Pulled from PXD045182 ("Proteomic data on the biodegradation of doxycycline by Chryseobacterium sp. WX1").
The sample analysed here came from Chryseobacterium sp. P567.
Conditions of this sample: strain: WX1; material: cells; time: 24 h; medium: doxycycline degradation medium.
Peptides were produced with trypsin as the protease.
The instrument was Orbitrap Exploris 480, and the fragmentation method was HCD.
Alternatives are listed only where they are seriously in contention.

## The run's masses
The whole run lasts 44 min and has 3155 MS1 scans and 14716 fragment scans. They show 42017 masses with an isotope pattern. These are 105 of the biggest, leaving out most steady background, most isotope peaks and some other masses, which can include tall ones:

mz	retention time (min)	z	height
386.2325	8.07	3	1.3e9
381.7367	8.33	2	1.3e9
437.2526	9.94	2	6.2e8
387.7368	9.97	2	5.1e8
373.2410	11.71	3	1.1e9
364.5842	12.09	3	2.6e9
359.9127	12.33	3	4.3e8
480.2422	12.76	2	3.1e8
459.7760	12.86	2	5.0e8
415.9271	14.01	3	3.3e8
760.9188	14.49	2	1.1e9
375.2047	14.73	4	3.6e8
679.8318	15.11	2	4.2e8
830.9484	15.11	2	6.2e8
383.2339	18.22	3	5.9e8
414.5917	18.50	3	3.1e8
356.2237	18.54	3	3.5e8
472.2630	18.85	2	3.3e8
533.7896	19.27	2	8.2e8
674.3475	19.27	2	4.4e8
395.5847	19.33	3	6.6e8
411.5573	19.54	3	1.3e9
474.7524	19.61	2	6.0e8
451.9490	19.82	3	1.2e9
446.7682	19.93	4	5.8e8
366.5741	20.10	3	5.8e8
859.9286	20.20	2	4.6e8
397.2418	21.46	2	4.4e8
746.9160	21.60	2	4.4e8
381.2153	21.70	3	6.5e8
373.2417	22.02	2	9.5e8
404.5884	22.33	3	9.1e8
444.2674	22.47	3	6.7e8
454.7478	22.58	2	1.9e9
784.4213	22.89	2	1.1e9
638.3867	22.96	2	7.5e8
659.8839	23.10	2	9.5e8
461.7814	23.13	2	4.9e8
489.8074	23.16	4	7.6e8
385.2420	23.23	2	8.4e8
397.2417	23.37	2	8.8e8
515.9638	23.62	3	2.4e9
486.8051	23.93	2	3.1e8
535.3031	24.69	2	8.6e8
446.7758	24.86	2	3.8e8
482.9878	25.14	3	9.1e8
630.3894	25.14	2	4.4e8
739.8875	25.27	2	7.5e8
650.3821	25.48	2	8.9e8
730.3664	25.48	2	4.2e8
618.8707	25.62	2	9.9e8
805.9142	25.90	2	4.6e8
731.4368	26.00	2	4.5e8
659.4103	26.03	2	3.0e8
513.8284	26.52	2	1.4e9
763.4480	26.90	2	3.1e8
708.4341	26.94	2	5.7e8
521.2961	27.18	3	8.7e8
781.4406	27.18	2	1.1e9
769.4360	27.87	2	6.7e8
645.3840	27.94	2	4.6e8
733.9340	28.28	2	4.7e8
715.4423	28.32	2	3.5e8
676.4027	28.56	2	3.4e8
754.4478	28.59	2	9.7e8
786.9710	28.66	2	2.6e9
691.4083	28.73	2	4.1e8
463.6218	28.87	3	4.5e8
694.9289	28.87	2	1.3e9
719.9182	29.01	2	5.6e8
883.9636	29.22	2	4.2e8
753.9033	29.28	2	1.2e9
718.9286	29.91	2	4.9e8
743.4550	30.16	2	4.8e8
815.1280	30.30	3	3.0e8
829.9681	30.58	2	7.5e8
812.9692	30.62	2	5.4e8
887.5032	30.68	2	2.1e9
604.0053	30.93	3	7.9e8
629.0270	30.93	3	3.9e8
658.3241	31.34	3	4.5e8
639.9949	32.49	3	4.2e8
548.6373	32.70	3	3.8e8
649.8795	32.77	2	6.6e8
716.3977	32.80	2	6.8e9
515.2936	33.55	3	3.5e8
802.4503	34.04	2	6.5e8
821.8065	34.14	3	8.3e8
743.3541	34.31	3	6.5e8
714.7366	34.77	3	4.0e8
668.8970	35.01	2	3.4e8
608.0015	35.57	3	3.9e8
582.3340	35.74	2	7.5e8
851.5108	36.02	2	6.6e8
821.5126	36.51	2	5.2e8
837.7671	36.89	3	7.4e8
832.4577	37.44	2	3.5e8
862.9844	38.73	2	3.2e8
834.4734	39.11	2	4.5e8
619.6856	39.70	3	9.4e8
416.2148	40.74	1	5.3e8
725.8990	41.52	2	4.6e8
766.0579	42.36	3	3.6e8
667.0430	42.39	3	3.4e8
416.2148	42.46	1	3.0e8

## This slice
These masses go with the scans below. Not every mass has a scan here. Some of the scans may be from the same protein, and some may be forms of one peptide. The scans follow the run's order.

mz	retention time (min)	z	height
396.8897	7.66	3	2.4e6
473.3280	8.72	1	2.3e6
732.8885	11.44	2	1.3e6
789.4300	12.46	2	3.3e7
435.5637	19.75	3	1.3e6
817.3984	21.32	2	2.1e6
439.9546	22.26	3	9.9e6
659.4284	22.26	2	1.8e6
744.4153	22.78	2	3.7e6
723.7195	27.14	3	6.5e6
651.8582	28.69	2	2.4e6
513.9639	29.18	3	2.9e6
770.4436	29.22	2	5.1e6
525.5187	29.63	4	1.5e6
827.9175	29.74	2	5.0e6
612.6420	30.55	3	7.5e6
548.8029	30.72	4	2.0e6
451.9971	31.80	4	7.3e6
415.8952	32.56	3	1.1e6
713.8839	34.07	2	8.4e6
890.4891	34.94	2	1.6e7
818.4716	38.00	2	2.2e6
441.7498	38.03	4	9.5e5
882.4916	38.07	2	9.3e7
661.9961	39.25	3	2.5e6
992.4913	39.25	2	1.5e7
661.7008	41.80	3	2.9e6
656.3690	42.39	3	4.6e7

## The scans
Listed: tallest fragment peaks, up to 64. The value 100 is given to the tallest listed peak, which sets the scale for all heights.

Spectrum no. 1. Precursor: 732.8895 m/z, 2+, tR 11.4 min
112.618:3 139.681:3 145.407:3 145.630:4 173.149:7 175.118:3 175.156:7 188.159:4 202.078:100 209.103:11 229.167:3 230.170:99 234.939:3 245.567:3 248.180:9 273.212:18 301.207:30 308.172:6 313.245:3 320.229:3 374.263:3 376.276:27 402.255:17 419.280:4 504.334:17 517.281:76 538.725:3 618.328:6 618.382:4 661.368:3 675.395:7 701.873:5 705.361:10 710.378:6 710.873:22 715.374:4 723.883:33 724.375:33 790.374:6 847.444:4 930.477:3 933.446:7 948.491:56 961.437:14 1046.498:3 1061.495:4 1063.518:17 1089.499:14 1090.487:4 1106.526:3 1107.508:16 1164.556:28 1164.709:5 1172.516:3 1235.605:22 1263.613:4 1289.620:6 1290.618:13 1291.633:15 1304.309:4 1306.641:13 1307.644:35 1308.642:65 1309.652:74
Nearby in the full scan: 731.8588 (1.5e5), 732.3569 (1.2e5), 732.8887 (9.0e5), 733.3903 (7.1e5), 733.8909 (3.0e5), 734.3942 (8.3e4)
Identified fragments: 230.170 intact tag | 273.212 a1 | 301.207 b1 | 374.263 a2 | 376.276 y1 | 402.255 b2 | 504.334 y2 | 517.281 b3 | 618.328 b4 | 618.382 y3 | 675.395 y4 | 723.883 prec-H2O^2+ | 724.375 prec-NH3^2+ | 790.374 b6 | 847.444 y6 | 930.477 y7-H2O | 933.446 a8 | 948.491 y7 | 961.437 b8 | 1046.498 y8-NH3 | 1063.518 y8 | 1089.499 b9 | 1164.556 y9
Candidate peptides:
  [TMT6plex]-ATDTDGGNQK[TMT6plex] (confidence 0.99)
From: S9 family peptidase (EU348_09810, A0A411DM74, Chryseobacterium indologenes)

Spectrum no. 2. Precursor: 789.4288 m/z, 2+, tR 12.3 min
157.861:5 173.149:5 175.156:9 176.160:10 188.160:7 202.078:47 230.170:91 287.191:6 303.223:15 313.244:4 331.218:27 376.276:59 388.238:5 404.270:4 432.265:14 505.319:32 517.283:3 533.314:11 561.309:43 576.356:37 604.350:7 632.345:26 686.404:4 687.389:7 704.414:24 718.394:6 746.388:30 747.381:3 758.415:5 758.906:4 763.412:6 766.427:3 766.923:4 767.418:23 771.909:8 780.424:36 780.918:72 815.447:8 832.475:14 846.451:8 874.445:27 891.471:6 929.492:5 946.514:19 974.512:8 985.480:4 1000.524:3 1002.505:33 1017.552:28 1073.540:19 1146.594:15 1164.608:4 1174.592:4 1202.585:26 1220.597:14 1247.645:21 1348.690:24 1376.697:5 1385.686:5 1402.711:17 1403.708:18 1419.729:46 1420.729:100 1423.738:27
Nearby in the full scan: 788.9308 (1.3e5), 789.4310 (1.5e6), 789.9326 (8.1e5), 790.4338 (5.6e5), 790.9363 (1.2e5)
Identified fragments: 230.170 intact tag | 303.223 a1 | 331.218 b1 | 376.276 y1 | 404.270 a2 | 432.265 b2 | 505.319 y2 | 533.314 a3 | 561.309 b3 | 576.356 y3 | 604.350 a4 | 632.345 b4 | 686.404 y4-H2O | 687.389 y4-NH3 | 704.414 y4 | 718.394 a5 | 746.388 b5 | 780.424 prec-H2O^2+ | 780.918 prec-NH3^2+ | 815.447 y5-NH3 | 832.475 y5 | 846.451 a6 | 874.445 b6 | 929.492 y6-NH3 | 946.514 y6 | 974.512 a7 | 985.480 b7-NH3 | 1000.524 y7-NH3 | 1002.505 b7 | 1017.552 y7 | 1073.540 b8 | 1146.594 y8 | 1174.592 a9 | 1202.585 b9 | 1247.645 y9
Candidate peptides:
  [TMT6plex]-TTEANQQAEK[TMT6plex] (confidence 0.99)
From: Histone H1 (EU348_01095, A0A411DHK6, Chryseobacterium indologenes)

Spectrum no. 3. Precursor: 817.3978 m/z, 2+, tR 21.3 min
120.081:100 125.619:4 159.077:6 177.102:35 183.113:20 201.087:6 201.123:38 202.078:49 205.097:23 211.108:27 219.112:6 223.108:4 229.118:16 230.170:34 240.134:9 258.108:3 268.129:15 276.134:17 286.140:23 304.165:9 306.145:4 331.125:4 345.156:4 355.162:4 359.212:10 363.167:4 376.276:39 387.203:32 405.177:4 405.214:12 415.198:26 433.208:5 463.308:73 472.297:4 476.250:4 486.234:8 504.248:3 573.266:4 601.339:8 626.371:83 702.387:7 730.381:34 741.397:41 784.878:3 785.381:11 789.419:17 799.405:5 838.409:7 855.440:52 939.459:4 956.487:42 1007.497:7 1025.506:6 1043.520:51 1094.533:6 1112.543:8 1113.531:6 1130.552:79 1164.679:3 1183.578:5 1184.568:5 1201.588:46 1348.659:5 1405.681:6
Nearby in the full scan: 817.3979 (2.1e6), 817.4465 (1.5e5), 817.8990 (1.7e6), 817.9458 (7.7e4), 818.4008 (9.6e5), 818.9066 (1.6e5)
Identified fragments: 120.081 immonium F | 159.077 internal AS | 177.102 internal GF-CO | 201.123 a2 | 205.097 internal GF | 211.108 b2-H2O | 219.112 internal FA | 229.118 b2 | 230.170 intact tag | 268.129 b3-H2O | 276.134 internal GFA | 286.140 b3 | 304.165 internal VGF | 306.145 internal FAS | 331.125 internal TND | 363.167 internal GFAS | 376.276 y1 | 405.214 a4 | 415.198 b4-H2O | 433.208 b4 | 463.308 y2 | 476.250 a5 | 486.234 b5-H2O | 504.248 b5 | 573.266 b6-H2O | 626.371 y3 | 741.397 y4 | 838.409 y5-NH3 | 855.440 y5 | 939.459 y6-NH3 | 956.487 y6 | 1025.506 y7-H2O | 1043.520 y7 | 1112.543 y8-H2O | 1113.531 y8-NH3 | 1130.552 y8 | 1183.578 y9-H2O | 1184.568 y9-NH3 | 1201.588 y9 | 1348.659 y10 | 1405.681 y11
Candidate peptides:
  EVGFASSTNDYSK[TMT6plex] (confidence 0.99)
From: S9 family peptidase (EU348_11230, A0A411DMX8, Chryseobacterium indologenes)

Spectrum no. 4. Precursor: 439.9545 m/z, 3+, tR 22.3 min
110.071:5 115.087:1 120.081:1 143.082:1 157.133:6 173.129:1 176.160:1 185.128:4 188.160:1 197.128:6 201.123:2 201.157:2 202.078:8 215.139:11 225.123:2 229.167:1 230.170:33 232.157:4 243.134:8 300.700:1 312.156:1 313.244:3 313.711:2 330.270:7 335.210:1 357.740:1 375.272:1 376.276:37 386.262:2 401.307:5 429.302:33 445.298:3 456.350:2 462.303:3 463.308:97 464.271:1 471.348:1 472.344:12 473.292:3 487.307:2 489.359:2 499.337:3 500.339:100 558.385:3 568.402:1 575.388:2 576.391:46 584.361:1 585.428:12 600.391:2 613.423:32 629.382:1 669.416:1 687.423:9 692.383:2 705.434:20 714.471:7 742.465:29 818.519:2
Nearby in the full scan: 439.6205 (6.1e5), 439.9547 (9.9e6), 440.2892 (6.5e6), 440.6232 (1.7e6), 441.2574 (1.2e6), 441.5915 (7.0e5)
Identified fragments: 115.087 internal AA-CO | 143.082 internal AA | 157.133 internal AL-CO | 173.129 internal LS-CO | 185.128 internal AL | 201.123 internal LS | 215.139 internal LE-CO | 225.123 internal LE-H2O | 230.170 intact tag | 232.157 y2^2+ | 243.134 internal LE | 330.270 a1 | 376.276 y1 | 401.307 a2 | 429.302 b2 | 445.298 y2-H2O | 463.308 y2 | 472.344 a3 | 500.339 b3 | 558.385 y3-H2O | 576.391 y3 | 585.428 a4 | 613.423 b4 | 687.423 y4-H2O | 705.434 y4 | 714.471 a5 | 742.465 b5 | 818.519 y5
Candidate peptides:
  K[TMT6plex]AALELSK[TMT6plex] (confidence 0.85)
  [TMT6plex]-KAALELSK[TMT6plex] (confidence 0.05)
The doubt is over which residue is modified.
From: Histone H1 (EU348_01095, A0A411DHK6, Chryseobacterium indologenes)

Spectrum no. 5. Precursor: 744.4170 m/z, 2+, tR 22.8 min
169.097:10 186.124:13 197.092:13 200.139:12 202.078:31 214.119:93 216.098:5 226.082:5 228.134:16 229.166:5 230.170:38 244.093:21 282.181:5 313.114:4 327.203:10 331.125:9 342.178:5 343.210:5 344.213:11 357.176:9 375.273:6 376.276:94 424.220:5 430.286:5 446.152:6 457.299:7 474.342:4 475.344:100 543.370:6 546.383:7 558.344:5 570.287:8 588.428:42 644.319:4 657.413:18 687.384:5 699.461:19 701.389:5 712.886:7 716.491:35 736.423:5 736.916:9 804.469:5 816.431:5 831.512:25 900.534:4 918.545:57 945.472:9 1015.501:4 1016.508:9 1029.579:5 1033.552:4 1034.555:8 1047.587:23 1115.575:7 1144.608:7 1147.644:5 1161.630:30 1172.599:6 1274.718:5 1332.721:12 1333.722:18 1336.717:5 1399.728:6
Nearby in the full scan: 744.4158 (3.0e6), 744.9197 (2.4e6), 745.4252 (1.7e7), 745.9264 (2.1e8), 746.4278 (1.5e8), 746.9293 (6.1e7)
Identified fragments: 186.124 a2 | 197.092 b2-NH3 | 200.139 internal NI-CO | 214.119 b2 | 216.098 internal NE-CO | 226.082 internal NE-H2O | 228.134 internal NI | 230.170 intact tag | 244.093 internal NE | 313.114 internal NES-H2O | 327.203 b3 | 331.125 internal NES | 342.178 internal NIN | 357.176 internal INE | 376.276 y1 | 424.220 b4-NH3 | 446.152 internal NESD | 475.344 y2 | 570.287 b5 | 588.428 y3 | 699.461 y4-NH3 | 716.491 y4 | 831.512 y5 | 900.534 y6-H2O | 918.545 y6 | 1029.579 y7-H2O | 1047.587 y7 | 1144.608 y8-NH3 | 1161.630 y8 | 1274.718 y9
Candidate peptides:
  VNINESDQIVK[TMT6plex] (confidence 0.99)
From: S9 family peptidase (EU348_09810, A0A411DM74, Chryseobacterium indologenes)

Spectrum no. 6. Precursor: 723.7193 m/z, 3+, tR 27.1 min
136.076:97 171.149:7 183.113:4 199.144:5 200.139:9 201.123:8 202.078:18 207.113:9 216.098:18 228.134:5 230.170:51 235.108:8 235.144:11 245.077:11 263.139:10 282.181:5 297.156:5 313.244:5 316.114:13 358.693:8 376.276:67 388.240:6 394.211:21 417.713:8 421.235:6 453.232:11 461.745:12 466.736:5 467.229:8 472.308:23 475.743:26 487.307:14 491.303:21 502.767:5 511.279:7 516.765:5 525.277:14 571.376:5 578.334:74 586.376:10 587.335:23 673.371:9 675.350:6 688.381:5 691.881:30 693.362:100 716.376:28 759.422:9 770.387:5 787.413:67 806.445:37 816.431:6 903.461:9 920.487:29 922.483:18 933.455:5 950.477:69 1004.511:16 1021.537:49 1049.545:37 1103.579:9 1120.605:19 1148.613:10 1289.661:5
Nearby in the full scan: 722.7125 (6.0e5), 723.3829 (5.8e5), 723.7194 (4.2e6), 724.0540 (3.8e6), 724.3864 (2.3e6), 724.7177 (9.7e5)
Identified fragments: 136.076 immonium Y | 171.149 internal VV-CO | 183.113 internal VT-H2O | 199.144 internal VV | 200.139 internal NL-CO | 201.123 internal VT | 207.113 internal AY-CO | 216.098 internal TN | 228.134 internal NL | 230.170 intact tag | 235.108 internal AY | 235.144 internal YV-CO | 245.077 internal DE | 263.139 internal YV | 316.114 internal DEA | 358.693 b4^2+ | 376.276 y1 | 394.211 b5^2+ | 466.736 b6-H2O^2+ | 467.229 b6-NH3^2+ | 472.308 b2 | 475.743 b6^2+ | 491.303 y2 | 516.765 b7-NH3^2+ | 525.277 b7^2+ | 578.334 y3 | 587.335 b3 | 673.371 internal K[TMT6plex]DEA | 675.350 y4-H2O | 688.381 a4 | 693.362 y4 | 716.376 b4 | 759.422 a5 | 770.387 b5-NH3 | 787.413 b5 | 806.445 y5 | 903.461 y6-NH3 | 920.487 y6 | 922.483 a6 | 933.455 b6-NH3 | 950.477 b6 | 1004.511 y7-NH3 | 1021.537 y7 | 1049.545 b7 | 1103.579 y8-NH3 | 1120.605 y8 | 1148.613 b8
Candidate peptides:
  NK[TMT6plex]DEAYVVTNLDSDK[TMT6plex] (confidence 0.99)
From: S9 family peptidase (EU348_09810, A0A411DM74, Chryseobacterium indologenes)

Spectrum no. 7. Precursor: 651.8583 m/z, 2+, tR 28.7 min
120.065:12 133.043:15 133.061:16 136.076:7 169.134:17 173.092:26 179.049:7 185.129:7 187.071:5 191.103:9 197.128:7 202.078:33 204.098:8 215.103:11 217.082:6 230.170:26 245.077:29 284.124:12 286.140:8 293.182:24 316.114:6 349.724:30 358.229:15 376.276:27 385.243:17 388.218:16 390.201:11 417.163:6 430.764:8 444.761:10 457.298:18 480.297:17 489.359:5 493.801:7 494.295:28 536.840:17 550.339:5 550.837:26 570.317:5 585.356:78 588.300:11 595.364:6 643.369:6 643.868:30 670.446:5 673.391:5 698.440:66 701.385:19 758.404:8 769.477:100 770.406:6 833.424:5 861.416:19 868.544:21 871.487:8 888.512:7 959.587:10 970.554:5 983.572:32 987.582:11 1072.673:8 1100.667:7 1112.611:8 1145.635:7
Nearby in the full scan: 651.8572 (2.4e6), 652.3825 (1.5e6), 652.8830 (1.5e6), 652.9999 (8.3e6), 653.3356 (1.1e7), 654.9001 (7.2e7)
Identified fragments: 120.065 y1 | 173.092 y2-H2O | 191.103 y2 | 230.170 intact tag | 286.140 internal AVD | 316.114 internal DEA | 358.229 b1 | 417.163 y4-H2O | 457.298 b2 | 585.356 b3 | 670.446 a4 | 698.440 b4 | 769.477 b5 | 868.544 b6 | 983.572 b7 | 1112.611 b8
Candidate peptides:
  [TMT6plex]-QVQLAVDEAT (confidence 0.99)
From: GTPase Der (der, A0A411DK24, Chryseobacterium indologenes)

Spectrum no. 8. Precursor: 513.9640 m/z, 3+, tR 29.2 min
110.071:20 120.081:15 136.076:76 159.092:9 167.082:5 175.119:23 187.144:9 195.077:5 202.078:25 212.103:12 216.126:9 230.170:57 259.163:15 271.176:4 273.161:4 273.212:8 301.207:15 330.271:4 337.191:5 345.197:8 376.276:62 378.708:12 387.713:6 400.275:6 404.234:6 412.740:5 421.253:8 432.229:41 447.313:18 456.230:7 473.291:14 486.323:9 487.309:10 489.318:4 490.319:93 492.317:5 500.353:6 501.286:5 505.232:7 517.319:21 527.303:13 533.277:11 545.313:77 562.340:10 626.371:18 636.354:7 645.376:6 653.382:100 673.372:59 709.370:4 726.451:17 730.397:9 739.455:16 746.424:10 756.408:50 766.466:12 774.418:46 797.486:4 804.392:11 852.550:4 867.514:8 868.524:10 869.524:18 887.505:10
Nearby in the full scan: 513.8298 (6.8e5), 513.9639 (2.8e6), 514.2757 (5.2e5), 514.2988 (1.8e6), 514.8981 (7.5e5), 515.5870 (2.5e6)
Identified fragments: 136.076 immonium Y | 230.170 intact tag | 345.197 b1 | 376.276 y1 | 404.234 a2 | 432.229 b2 | 473.291 y2-NH3 | 490.319 y2 | 517.319 a3 | 527.303 b3-H2O | 545.313 b3 | 636.354 y3-NH3 | 645.376 a4 | 653.382 y3 | 673.372 b4 | 746.424 a5 | 756.408 b5-H2O | 766.466 y4 | 774.418 b5 | 867.514 y5 | 887.505 b6
Candidate peptides:
  [TMT6plex]-DSIQTLYNK[TMT6plex] (confidence 0.99)
From: GTPase Der (der, A0A411DK24, Chryseobacterium indologenes)

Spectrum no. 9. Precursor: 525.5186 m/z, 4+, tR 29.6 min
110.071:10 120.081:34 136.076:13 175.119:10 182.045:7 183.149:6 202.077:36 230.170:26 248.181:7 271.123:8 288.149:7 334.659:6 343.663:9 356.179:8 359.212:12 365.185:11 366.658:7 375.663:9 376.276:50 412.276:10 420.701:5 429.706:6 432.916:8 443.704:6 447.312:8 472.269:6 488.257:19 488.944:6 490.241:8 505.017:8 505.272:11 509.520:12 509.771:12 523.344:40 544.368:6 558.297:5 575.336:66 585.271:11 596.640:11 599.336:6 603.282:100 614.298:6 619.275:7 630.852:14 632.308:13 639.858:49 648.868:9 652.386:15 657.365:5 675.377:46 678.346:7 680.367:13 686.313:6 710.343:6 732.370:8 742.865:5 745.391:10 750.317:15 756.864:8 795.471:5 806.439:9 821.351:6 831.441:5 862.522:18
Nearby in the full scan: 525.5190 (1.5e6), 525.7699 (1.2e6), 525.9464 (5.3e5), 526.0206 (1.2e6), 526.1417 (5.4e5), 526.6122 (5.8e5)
Identified fragments: 120.081 immonium F | 230.170 intact tag | 288.149 internal MR | 359.212 b1 | 376.276 y1 | 488.257 b2 | 509.520 prec-CH4SO^4+ | 509.771 prec-CH4SO^4+ isotope | 523.344 y2 | 575.336 y7^2+ | 585.271 b3-H2O | 603.282 b3 | 619.275 b8^2+ | 630.852 y8-H2O^2+ | 639.858 y8^2+ | 652.386 y3 | 675.377 y9^2+ | 750.317 b4 | 821.351 b5 | 862.522 y5
Candidate peptides:
  [TMT6plex]-EEDM[Oxidation]AEMRPIEFK[TMT6plex] (confidence 0.99)
From: S9 family peptidase (EU348_09810, A0A411DM74, Chryseobacterium indologenes)

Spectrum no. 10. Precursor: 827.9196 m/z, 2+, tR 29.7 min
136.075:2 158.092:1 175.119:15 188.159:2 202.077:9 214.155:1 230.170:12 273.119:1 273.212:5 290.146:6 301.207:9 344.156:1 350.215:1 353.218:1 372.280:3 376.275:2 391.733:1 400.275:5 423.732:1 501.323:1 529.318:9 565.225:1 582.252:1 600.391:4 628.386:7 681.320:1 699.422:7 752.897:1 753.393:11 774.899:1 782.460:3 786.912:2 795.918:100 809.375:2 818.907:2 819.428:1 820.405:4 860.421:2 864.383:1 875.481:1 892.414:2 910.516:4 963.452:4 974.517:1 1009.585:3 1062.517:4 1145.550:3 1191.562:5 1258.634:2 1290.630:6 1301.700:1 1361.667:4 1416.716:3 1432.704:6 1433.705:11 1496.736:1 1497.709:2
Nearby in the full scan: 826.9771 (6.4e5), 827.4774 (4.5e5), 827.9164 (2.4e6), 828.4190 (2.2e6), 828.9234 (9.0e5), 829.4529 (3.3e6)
Identified fragments: 136.075 immonium Y | 158.092 y1-NH3 | 175.119 y1 | 230.170 intact tag | 273.119 y2-NH3 | 273.212 a1 | 290.146 y2 | 301.207 b1 | 372.280 a2 | 400.275 b2 | 501.323 a3 | 529.318 b3 | 565.225 y4-NH3 | 582.252 y4 | 600.391 a4 | 628.386 b4 | 681.320 y5 | 699.422 b5 | 782.460 b6-CH4SO | 795.918 prec-CH4SO^2+ | 809.375 y6 | 818.907 prec-H2O^2+ | 892.414 y7-CH4SO | 910.516 b7-CH4SO | 963.452 y8-CH4SO | 974.517 b7 | 1009.585 b8-CH4SO | 1062.517 y9-CH4SO | 1191.562 y10-CH4SO | 1290.630 y11-CH4SO | 1301.700 b10-CH4SO | 1416.716 b11-CH4SO
Candidate peptides:
  [TMT6plex]-AVEVAM[Oxidation]QVYEDR (confidence 0.99)
From: GTPase Der (der, A0A411DK24, Chryseobacterium indologenes)

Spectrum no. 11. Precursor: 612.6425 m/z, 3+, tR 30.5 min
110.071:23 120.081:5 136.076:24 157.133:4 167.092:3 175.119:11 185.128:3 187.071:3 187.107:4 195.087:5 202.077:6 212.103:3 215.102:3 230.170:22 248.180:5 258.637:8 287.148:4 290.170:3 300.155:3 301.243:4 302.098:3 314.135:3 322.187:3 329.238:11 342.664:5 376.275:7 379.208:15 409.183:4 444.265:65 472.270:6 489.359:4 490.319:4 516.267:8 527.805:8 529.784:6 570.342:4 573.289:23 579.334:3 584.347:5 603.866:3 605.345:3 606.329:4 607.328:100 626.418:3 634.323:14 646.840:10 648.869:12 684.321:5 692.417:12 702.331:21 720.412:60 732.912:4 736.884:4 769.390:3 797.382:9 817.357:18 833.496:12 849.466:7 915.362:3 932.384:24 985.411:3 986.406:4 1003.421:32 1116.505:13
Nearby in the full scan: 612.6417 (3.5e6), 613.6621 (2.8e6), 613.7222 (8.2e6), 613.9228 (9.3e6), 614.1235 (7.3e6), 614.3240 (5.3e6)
Identified fragments: 110.071 immonium H | 120.081 immonium F | 136.076 immonium Y | 157.133 internal LA-CO | 167.092 internal GH-CO | 175.119 y1 | 185.128 internal LA | 187.071 internal AD | 195.087 internal GH | 230.170 intact tag | 258.637 y4^2+ | 287.148 y5^2+ | 300.155 internal LAD | 301.243 a1 | 302.098 internal ADD | 322.187 y2 | 329.238 b1 | 342.664 y6-H2O^2+ | 379.208 y3 | 409.183 y7^2+ | 444.265 b2 | 516.267 y4 | 573.289 y5 | 579.334 a3 | 607.328 b3 | 684.321 y6-H2O | 692.417 a4 | 702.331 y6 | 720.412 b4 | 817.357 y7 | 833.496 b5 | 915.362 y8-NH3 | 932.384 y8 | 985.411 y9-H2O | 986.406 y9-H2O isotope | 1003.421 y9 | 1116.505 y10
Candidate peptides:
  [TMT6plex]-VN[Deamidated]YILADDEGHGFR (confidence 0.99)
From: S9 family peptidase (EU348_11230, A0A411DMX8, Chryseobacterium indologenes)

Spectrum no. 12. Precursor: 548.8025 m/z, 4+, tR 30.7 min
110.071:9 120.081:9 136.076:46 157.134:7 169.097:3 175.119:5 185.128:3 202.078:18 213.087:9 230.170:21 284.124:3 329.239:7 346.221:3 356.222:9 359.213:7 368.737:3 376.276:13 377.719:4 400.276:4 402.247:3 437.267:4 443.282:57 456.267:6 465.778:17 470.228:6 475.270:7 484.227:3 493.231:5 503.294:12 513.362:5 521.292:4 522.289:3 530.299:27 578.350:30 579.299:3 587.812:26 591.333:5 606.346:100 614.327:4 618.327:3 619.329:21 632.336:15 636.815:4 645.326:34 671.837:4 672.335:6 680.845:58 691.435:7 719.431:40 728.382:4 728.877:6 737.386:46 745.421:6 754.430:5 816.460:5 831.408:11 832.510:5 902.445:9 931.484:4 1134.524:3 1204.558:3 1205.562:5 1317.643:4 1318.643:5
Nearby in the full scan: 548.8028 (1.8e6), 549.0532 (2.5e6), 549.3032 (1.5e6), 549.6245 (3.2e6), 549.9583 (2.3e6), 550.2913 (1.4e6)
Identified fragments: 110.071 immonium H | 120.081 immonium F | 136.076 immonium Y | 157.134 internal LA-CO | 185.128 internal LA | 230.170 intact tag | 329.239 b1 | 368.737 y4^2+ | 376.276 y1 | 437.267 y5^2+ | 443.282 b2 | 465.778 y6^2+ | 521.292 y7-H2O^2+ | 530.299 y7^2+ | 578.350 a3 | 579.299 y8-NH3^2+ | 587.812 y8^2+ | 606.346 b3 | 636.815 y9-NH3^2+ | 645.326 y9^2+ | 671.837 y10-H2O^2+ | 672.335 y10-NH3^2+ | 680.845 y10^2+ | 691.435 a4 | 719.431 b4 | 728.382 y11-H2O^2+ | 737.386 y11^2+ | 832.510 b5
Candidate peptides:
  [TMT6plex]-VNYILADDEGHGFRK[TMT6plex] (confidence 0.99)
From: S9 family peptidase (EU348_11230, A0A411DMX8, Chryseobacterium indologenes)

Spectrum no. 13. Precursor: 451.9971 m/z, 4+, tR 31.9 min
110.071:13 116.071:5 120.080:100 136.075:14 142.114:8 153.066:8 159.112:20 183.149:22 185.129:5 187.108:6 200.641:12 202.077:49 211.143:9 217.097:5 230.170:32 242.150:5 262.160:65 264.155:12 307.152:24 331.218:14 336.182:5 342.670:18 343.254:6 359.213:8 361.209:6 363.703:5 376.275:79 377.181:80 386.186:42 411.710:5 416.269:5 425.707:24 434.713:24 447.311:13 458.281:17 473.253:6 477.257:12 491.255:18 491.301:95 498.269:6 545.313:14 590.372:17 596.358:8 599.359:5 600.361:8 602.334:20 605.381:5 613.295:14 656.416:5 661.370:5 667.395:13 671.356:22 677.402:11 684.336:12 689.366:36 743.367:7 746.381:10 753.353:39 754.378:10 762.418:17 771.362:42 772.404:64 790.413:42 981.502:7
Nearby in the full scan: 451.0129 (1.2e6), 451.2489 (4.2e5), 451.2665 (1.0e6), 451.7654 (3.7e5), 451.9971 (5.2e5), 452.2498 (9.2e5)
Identified fragments: 110.071 immonium H | 120.080 immonium F | 159.112 internal SV-CO | 183.149 internal PL-CO | 187.108 internal SV | 211.143 internal PL | 230.170 intact tag | 307.152 b3^2+ | 342.670 b4^2+ | 361.209 b1 | 376.275 y1 | 377.181 b5-H2O^2+ | 386.186 b5^2+ | 425.707 b6-H2O^2+ | 434.713 b6^2+ | 491.255 b7^2+ | 491.301 y2 | 498.269 b2 | 590.372 y3 | 613.295 b3 | 677.402 y4 | 684.336 b4 | 743.367 a5 | 753.353 b5-H2O | 771.362 b5 | 981.502 b7
Candidate peptides:
  [TMT6plex]-MHDASPLFSVDK[TMT6plex] (confidence 0.99)
From: S9 family peptidase (EU348_11230, A0A411DMX8, Chryseobacterium indologenes)

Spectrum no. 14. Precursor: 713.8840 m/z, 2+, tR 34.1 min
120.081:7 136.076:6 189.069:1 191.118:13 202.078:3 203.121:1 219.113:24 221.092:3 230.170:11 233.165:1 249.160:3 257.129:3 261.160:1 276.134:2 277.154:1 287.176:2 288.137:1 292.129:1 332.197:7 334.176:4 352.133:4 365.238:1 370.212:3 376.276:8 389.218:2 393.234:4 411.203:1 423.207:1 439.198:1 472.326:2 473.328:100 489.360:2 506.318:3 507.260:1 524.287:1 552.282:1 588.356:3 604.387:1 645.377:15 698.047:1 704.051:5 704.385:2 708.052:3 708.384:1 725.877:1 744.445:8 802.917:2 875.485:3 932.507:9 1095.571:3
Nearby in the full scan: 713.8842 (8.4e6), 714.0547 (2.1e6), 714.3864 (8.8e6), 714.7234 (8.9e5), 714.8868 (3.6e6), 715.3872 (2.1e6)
Identified fragments: 120.081 immonium F | 136.076 immonium Y | 189.069 internal GM | 191.118 a2 | 219.113 b2 | 221.092 internal YG | 230.170 intact tag | 233.165 internal FL-CO | 249.160 internal LY-CO | 261.160 internal FL | 277.154 internal LY | 288.137 internal GMV | 332.197 b3 | 334.176 internal LYG | 352.133 internal YGM | 376.276 y1 | 473.328 y2 | 524.287 a5 | 552.282 b5 | 588.356 y3 | 645.377 y4 | 744.445 y5 | 875.485 y6 | 932.507 y7 | 1095.571 y8
Candidate peptides:
  AFLYGMVGDPK[TMT6plex] (confidence 0.99)
From: S9 family peptidase (EU348_11230, A0A411DMX8, Chryseobacterium indologenes)

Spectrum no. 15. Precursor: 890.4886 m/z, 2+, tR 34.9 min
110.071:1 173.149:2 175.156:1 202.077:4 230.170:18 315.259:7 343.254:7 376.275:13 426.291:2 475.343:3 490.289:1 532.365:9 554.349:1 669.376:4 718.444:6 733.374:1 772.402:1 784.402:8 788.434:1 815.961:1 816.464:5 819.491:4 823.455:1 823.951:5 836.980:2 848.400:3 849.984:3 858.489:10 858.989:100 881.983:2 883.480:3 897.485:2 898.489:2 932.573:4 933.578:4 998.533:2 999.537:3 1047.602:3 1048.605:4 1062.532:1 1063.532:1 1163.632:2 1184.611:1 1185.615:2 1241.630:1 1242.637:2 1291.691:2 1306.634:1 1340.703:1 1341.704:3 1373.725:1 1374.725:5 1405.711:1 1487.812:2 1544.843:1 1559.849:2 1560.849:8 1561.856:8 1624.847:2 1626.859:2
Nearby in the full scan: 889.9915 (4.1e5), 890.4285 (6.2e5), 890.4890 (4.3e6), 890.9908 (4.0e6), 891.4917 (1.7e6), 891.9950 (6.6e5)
Identified fragments: 230.170 intact tag | 315.259 a1 | 343.254 b1 | 376.275 y1 | 426.291 b2-CH4SO | 475.343 y2 | 490.289 b2 | 532.365 y3 | 554.349 b3-CH4SO | 669.376 b4-CH4SO | 718.444 y4 | 733.374 b4 | 784.402 b5-CH4SO | 819.491 y5 | 848.400 b5 | 858.489 prec-CH4SO^2+ | 881.983 prec-NH3^2+ | 897.485 b6-CH4SO | 898.489 b6-CH4SO isotope | 932.573 y6 | 998.533 b7-CH4SO | 999.537 b7-CH4SO isotope | 1047.602 y7 | 1062.532 b7 | 1063.532 b7 isotope | 1184.611 b8-CH4SO | 1185.615 b8-CH4SO isotope | 1241.630 b9-CH4SO | 1340.703 b10-CH4SO | 1373.725 y10-CH4SO
Candidate peptides:
  [TMT6plex]-LM[Oxidation]QDDITWGVK[TMT6plex] (confidence 0.99)
From: S9 family peptidase (EU348_11230, A0A411DMX8, Chryseobacterium indologenes)

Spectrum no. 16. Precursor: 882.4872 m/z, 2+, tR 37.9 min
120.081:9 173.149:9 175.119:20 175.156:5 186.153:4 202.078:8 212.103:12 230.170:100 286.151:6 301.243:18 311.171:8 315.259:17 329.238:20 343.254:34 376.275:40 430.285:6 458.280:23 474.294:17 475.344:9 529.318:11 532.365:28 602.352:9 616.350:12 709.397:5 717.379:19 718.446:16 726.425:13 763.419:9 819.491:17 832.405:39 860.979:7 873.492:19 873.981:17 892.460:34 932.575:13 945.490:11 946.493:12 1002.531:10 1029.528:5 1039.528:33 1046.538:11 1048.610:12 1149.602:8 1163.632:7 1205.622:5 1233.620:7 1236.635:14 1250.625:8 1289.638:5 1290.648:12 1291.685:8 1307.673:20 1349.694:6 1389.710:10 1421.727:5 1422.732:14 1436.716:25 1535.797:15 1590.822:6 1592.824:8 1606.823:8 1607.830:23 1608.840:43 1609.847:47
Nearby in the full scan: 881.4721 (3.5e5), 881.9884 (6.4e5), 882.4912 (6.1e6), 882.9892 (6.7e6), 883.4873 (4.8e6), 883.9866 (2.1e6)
Relative to scan 15, this peptide measures about 16.00 Da lighter. Shared peaks include scan 15's b1, y1, y2, y3, y4, y5 and y6. Shifted by that mass: that scan's b2 to 474.294, b4 to 717.379, b5 to 832.405, b7 to 1046.538.
Identified fragments: 230.170 intact tag | 315.259 a1 | 343.254 b1 | 376.275 y1 | 458.280 y6-NH3^2+ | 474.294 b2 | 475.344 y2 | 532.365 y3 | 602.352 b3 | 717.379 b4 | 718.446 y4 | 819.491 y5 | 832.405 b5 | 873.492 prec-H2O^2+ | 873.981 prec-NH3^2+ | 932.575 y6 | 945.490 b6 | 946.493 b6 isotope | 1046.538 b7 | 1289.638 b9 | 1421.727 y10
Candidate peptides:
  [TMT6plex]-LMQDDITWGVK[TMT6plex] (confidence 0.90)
From: S9 family peptidase (EU348_11230, A0A411DMX8, Chryseobacterium indologenes)

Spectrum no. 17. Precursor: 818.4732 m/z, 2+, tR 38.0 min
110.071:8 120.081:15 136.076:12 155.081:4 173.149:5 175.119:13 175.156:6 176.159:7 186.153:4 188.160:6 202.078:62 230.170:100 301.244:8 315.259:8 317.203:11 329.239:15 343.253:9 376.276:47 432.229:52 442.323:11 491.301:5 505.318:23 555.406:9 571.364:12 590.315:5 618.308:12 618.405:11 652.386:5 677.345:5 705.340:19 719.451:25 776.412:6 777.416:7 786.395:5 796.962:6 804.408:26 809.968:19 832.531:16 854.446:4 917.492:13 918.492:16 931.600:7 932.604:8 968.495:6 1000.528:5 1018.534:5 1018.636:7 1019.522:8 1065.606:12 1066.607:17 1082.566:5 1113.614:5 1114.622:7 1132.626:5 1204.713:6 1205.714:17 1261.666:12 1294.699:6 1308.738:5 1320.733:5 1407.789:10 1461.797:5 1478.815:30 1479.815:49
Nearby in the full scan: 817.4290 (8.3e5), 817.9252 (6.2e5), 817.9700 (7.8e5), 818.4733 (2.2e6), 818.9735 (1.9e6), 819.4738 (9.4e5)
Identified fragments: 230.170 intact tag | 317.203 b1 | 376.276 y1 | 432.229 b2 | 505.318 y2 | 590.315 a3 | 618.308 b3 | 618.405 y3 | 677.345 a4 | 705.340 b4 | 719.451 y4 | 776.412 a5 | 786.395 b5-H2O | 804.408 b5 | 832.531 y5 | 917.492 b6 | 931.600 y6 | 932.604 y6 isotope | 1000.528 b7-H2O | 1018.534 b7 | 1018.636 y7 | 1113.614 b8-H2O | 1114.622 b8-H2O isotope | 1204.713 y8
Candidate peptides:
  [TMT6plex]-SDWSVITLEK[TMT6plex] (confidence 0.99)
From: DUF1349 domain-containing protein (EU348_21120, A0A411DT31, Chryseobacterium indologenes)

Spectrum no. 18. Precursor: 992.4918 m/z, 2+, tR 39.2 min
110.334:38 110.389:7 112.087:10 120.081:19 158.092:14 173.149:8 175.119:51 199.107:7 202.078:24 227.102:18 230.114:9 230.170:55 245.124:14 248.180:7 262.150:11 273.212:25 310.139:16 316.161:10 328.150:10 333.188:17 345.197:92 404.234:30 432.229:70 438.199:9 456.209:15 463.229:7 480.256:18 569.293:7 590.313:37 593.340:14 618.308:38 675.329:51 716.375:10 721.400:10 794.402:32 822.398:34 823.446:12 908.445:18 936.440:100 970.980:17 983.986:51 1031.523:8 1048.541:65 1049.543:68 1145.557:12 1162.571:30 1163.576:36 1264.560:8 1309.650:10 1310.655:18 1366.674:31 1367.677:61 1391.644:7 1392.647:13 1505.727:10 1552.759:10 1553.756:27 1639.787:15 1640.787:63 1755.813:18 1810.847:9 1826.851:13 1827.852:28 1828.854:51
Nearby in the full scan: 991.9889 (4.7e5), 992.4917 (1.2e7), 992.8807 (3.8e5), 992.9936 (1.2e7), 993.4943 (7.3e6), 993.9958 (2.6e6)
Identified fragments: 112.087 immonium R-NH3 | 120.081 immonium F | 158.092 y1-NH3 | 175.119 y1 | 199.107 internal PE-CO | 227.102 internal PE | 230.114 internal TQ | 230.170 intact tag | 245.124 y2-NH3 | 262.150 y2 | 310.139 internal PET-H2O | 316.161 y3-NH3 | 328.150 internal PET | 333.188 y3 | 345.197 b1 | 404.234 a2 | 432.229 b2 | 456.209 internal PETQ | 463.229 y4-NH3 | 480.256 y4 | 569.293 internal PETQL | 590.313 a3 | 593.340 y5 | 618.308 b3 | 675.329 b4 | 721.400 y6 | 794.402 a5 | 822.398 b5 | 908.445 a6 | 936.440 b6 | 983.986 prec-NH3^2+ | 1031.523 y9-NH3 | 1048.541 y9 | 1049.543 y9 isotope | 1145.557 y10-NH3 | 1309.650 y11 | 1366.674 y12 | 1391.644 b10 | 1552.759 y13 | 1639.787 y14
Candidate peptides:
  [TMT6plex]-DSWGFNPETQLFASR (confidence 0.99)
From: S9 family peptidase (EU348_09810, A0A411DM74, Chryseobacterium indologenes)

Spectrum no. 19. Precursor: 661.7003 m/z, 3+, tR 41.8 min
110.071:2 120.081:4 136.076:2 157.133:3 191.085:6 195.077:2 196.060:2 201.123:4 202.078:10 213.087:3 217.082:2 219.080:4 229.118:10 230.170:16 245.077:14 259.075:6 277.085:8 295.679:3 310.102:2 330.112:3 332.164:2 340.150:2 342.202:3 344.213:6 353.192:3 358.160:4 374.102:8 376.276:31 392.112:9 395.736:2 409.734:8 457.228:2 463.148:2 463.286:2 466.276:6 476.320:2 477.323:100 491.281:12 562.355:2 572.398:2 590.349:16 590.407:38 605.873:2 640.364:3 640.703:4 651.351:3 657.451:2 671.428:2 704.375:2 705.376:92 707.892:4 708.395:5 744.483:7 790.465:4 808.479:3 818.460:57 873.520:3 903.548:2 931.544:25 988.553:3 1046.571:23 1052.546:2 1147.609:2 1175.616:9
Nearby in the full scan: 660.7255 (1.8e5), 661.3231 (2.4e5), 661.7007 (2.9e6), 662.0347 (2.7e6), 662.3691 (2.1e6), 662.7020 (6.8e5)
Identified fragments: 120.081 immonium F | 191.085 internal M[Oxidation]A-CO | 201.123 internal DI-CO | 217.082 internal DE-CO | 219.080 internal M[Oxidation]A | 229.118 internal DI | 230.170 intact tag | 245.077 internal DE | 259.075 internal EM[Oxidation]-H2O | 277.085 internal EM[Oxidation] | 332.164 internal M[Oxidation]AI | 340.150 internal LDE-H2O | 342.202 internal DIL | 344.213 b1 | 358.160 internal LDE | 374.102 internal DEM[Oxidation]-H2O | 376.276 y1 | 392.112 internal DEM[Oxidation] | 395.736 y5-H2O^2+ | 457.228 internal DILD | 463.148 internal DEM[Oxidation]A | 463.286 a2 | 477.323 y2 | 491.281 b2 | 562.355 a3 | 572.398 y3-H2O | 590.349 b3 | 590.407 y3 | 640.364 prec-CH4SO^3+ | 640.703 prec-CH4SO^3+ isotope | 705.376 b4 | 744.483 y5-CH4SO | 790.465 y5-H2O | 808.479 y5 | 818.460 b5 | 873.520 y6-CH4SO | 903.548 a6 | 931.544 b6 | 988.553 y7-CH4SO | 1046.571 b7 | 1052.546 y7 | 1175.616 b8
Candidate peptides:
  [TMT6plex]-NFVDILDEM[Oxidation]AITK[TMT6plex] (confidence 0.99)
From: Biopolymer transporter ExbD (EU348_01925, A0A411DI18, Chryseobacterium indologenes)

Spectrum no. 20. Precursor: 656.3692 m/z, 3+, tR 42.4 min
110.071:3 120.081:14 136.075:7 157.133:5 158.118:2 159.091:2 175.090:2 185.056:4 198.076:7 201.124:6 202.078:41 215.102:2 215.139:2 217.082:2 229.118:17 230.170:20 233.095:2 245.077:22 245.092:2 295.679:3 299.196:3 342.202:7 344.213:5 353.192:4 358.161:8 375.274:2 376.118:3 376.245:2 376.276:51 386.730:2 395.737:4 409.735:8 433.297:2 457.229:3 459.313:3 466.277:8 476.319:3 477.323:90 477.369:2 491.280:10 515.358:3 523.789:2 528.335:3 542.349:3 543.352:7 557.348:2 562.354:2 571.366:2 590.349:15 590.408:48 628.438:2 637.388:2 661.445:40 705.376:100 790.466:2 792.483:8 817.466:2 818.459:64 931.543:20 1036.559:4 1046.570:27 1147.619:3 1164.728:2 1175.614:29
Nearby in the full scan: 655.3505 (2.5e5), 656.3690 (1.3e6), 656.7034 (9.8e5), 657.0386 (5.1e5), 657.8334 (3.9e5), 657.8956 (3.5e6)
Against scan 19, the neutral mass is about 15.99 Da lighter. Shared peaks include that scan's b4, b5, b6, b7, b8, y1, y2 and y3. Moved by the same mass: that scan's y5 to 792.483, y7 to 1036.559.
Identified fragments: 120.081 immonium F | 201.124 internal DI-CO | 215.102 internal VD | 215.139 internal IT | 217.082 internal DE-CO | 229.118 internal DI | 230.170 intact tag | 245.077 internal DE | 342.202 internal DIL | 344.213 b1 | 358.161 internal LDE | 376.118 internal DEM | 376.276 y1 | 457.229 internal DILD | 459.313 y2-H2O | 477.323 y2 | 491.280 b2 | 562.354 a3 | 590.349 b3 | 590.408 y3 | 661.445 y4 | 705.376 b4 | 790.466 a5 | 792.483 y5 | 818.459 b5 | 931.543 b6 | 1036.559 y7 | 1046.570 b7 | 1147.619 a8 | 1175.614 b8
Candidate peptides:
  [TMT6plex]-NFVDILDEMAITK[TMT6plex] (confidence 0.99)
From: Biopolymer transporter ExbD (EU348_01925, A0A411DI18, Chryseobacterium indologenes)

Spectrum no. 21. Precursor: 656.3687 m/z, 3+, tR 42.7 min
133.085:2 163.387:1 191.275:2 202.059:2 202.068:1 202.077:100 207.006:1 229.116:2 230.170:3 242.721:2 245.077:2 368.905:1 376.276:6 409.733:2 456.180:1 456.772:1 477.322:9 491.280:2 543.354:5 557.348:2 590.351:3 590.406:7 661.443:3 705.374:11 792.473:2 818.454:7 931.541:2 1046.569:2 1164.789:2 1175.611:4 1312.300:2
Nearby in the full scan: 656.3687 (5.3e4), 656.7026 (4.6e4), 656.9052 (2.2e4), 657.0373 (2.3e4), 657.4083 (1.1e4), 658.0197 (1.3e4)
The same precursor as scan 20 and at about the same time. Recurring here: that scan's b5, b6, b7, b8, y1, y2, y3 and y4.
Identified fragments: 230.170 intact tag | 376.276 y1 | 477.322 y2 | 491.280 b2 | 590.351 b3 | 590.406 y3 | 661.443 y4 | 705.374 b4 | 818.454 b5 | 931.541 b6 | 1046.569 b7 | 1175.611 b8
Candidate peptides:
  [TMT6plex]-NFVDILDEMAITK[TMT6plex] (confidence 0.99)
From: Biopolymer transporter ExbD (EU348_01925, A0A411DI18, Chryseobacterium indologenes)

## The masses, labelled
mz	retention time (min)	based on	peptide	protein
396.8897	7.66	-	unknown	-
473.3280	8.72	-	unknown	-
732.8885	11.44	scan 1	[TMT6plex]-ATDTDGGNQK[TMT6plex]	S9 family peptidase (A0A411DM74)
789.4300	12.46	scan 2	[TMT6plex]-TTEANQQAEK[TMT6plex]	Histone H1 (A0A411DHK6)
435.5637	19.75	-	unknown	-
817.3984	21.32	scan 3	EVGFASSTNDYSK[TMT6plex]	S9 family peptidase (A0A411DMX8)
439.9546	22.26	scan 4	K[TMT6plex]AALELSK[TMT6plex] (site uncertain)	Histone H1 (A0A411DHK6)
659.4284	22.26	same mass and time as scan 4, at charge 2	K[TMT6plex]AALELSK[TMT6plex] (site uncertain)	Histone H1 (A0A411DHK6)
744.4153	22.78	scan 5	VNINESDQIVK[TMT6plex]	S9 family peptidase (A0A411DM74)
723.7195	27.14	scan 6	NK[TMT6plex]DEAYVVTNLDSDK[TMT6plex]	S9 family peptidase (A0A411DM74)
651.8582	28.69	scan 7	[TMT6plex]-QVQLAVDEAT	der
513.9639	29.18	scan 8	[TMT6plex]-DSIQTLYNK[TMT6plex]	der
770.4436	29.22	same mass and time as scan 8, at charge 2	[TMT6plex]-DSIQTLYNK[TMT6plex]	der
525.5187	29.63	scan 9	[TMT6plex]-EEDM[Oxidation]AEMRPIEFK[TMT6plex]	S9 family peptidase (A0A411DM74)
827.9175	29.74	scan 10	[TMT6plex]-AVEVAM[Oxidation]QVYEDR	der
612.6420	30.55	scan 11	[TMT6plex]-VN[Deamidated]YILADDEGHGFR	S9 family peptidase (A0A411DMX8)
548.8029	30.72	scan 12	[TMT6plex]-VNYILADDEGHGFRK[TMT6plex]	S9 family peptidase (A0A411DMX8)
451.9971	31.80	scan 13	[TMT6plex]-MHDASPLFSVDK[TMT6plex]	S9 family peptidase (A0A411DMX8)
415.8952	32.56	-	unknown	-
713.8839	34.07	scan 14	AFLYGMVGDPK[TMT6plex]	S9 family peptidase (A0A411DMX8)
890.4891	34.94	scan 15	[TMT6plex]-LM[Oxidation]QDDITWGVK[TMT6plex]	S9 family peptidase (A0A411DMX8)
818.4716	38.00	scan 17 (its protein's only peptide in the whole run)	[TMT6plex]-SDWSVITLEK[TMT6plex]	DUF1349 domain-containing protein (A0A411DT31) (rests on one peptide)
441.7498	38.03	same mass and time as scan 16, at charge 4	[TMT6plex]-LMQDDITWGVK[TMT6plex]	S9 family peptidase (A0A411DMX8)
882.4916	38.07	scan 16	[TMT6plex]-LMQDDITWGVK[TMT6plex]	S9 family peptidase (A0A411DMX8)
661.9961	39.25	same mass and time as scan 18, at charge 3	[TMT6plex]-DSWGFNPETQLFASR	S9 family peptidase (A0A411DM74)
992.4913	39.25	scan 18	[TMT6plex]-DSWGFNPETQLFASR	S9 family peptidase (A0A411DM74)
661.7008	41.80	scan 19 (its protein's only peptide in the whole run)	[TMT6plex]-NFVDILDEM[Oxidation]AITK[TMT6plex]	Biopolymer transporter ExbD (A0A411DI18) (rests on one peptide)
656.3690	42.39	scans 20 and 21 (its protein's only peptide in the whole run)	[TMT6plex]-NFVDILDEMAITK[TMT6plex]	Biopolymer transporter ExbD (A0A411DI18) (rests on one peptide)

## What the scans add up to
- Scans 1, 5, 6, 9 and 18: 5 peptides of S9 family peptidase (EU348_09810, A0A411DM74, Chryseobacterium indologenes). These scans cover residues 139-148, 265-279, 400-412, 450-464 and 613-623 of its 667 residues.
- Scans 2 and 4: 2 peptides of Histone H1 (EU348_01095, A0A411DHK6, Chryseobacterium indologenes). These scans cover residues 16-25 and 36-43 of its 58 residues.
- Scans 3, 11, 12, 13, 14, 15 and 16: 6 peptides of S9 family peptidase (EU348_11230, A0A411DMX8, Chryseobacterium indologenes). These scans cover residues 322-334, 465-475, 539-549, 557-568 and 603-617 of its 677 residues.
- Scans 7, 8 and 10: 3 peptides of GTPase Der (der, A0A411DK24, Chryseobacterium indologenes). These scans cover residues 75-84, 212-220 and 340-351 of its 436 residues.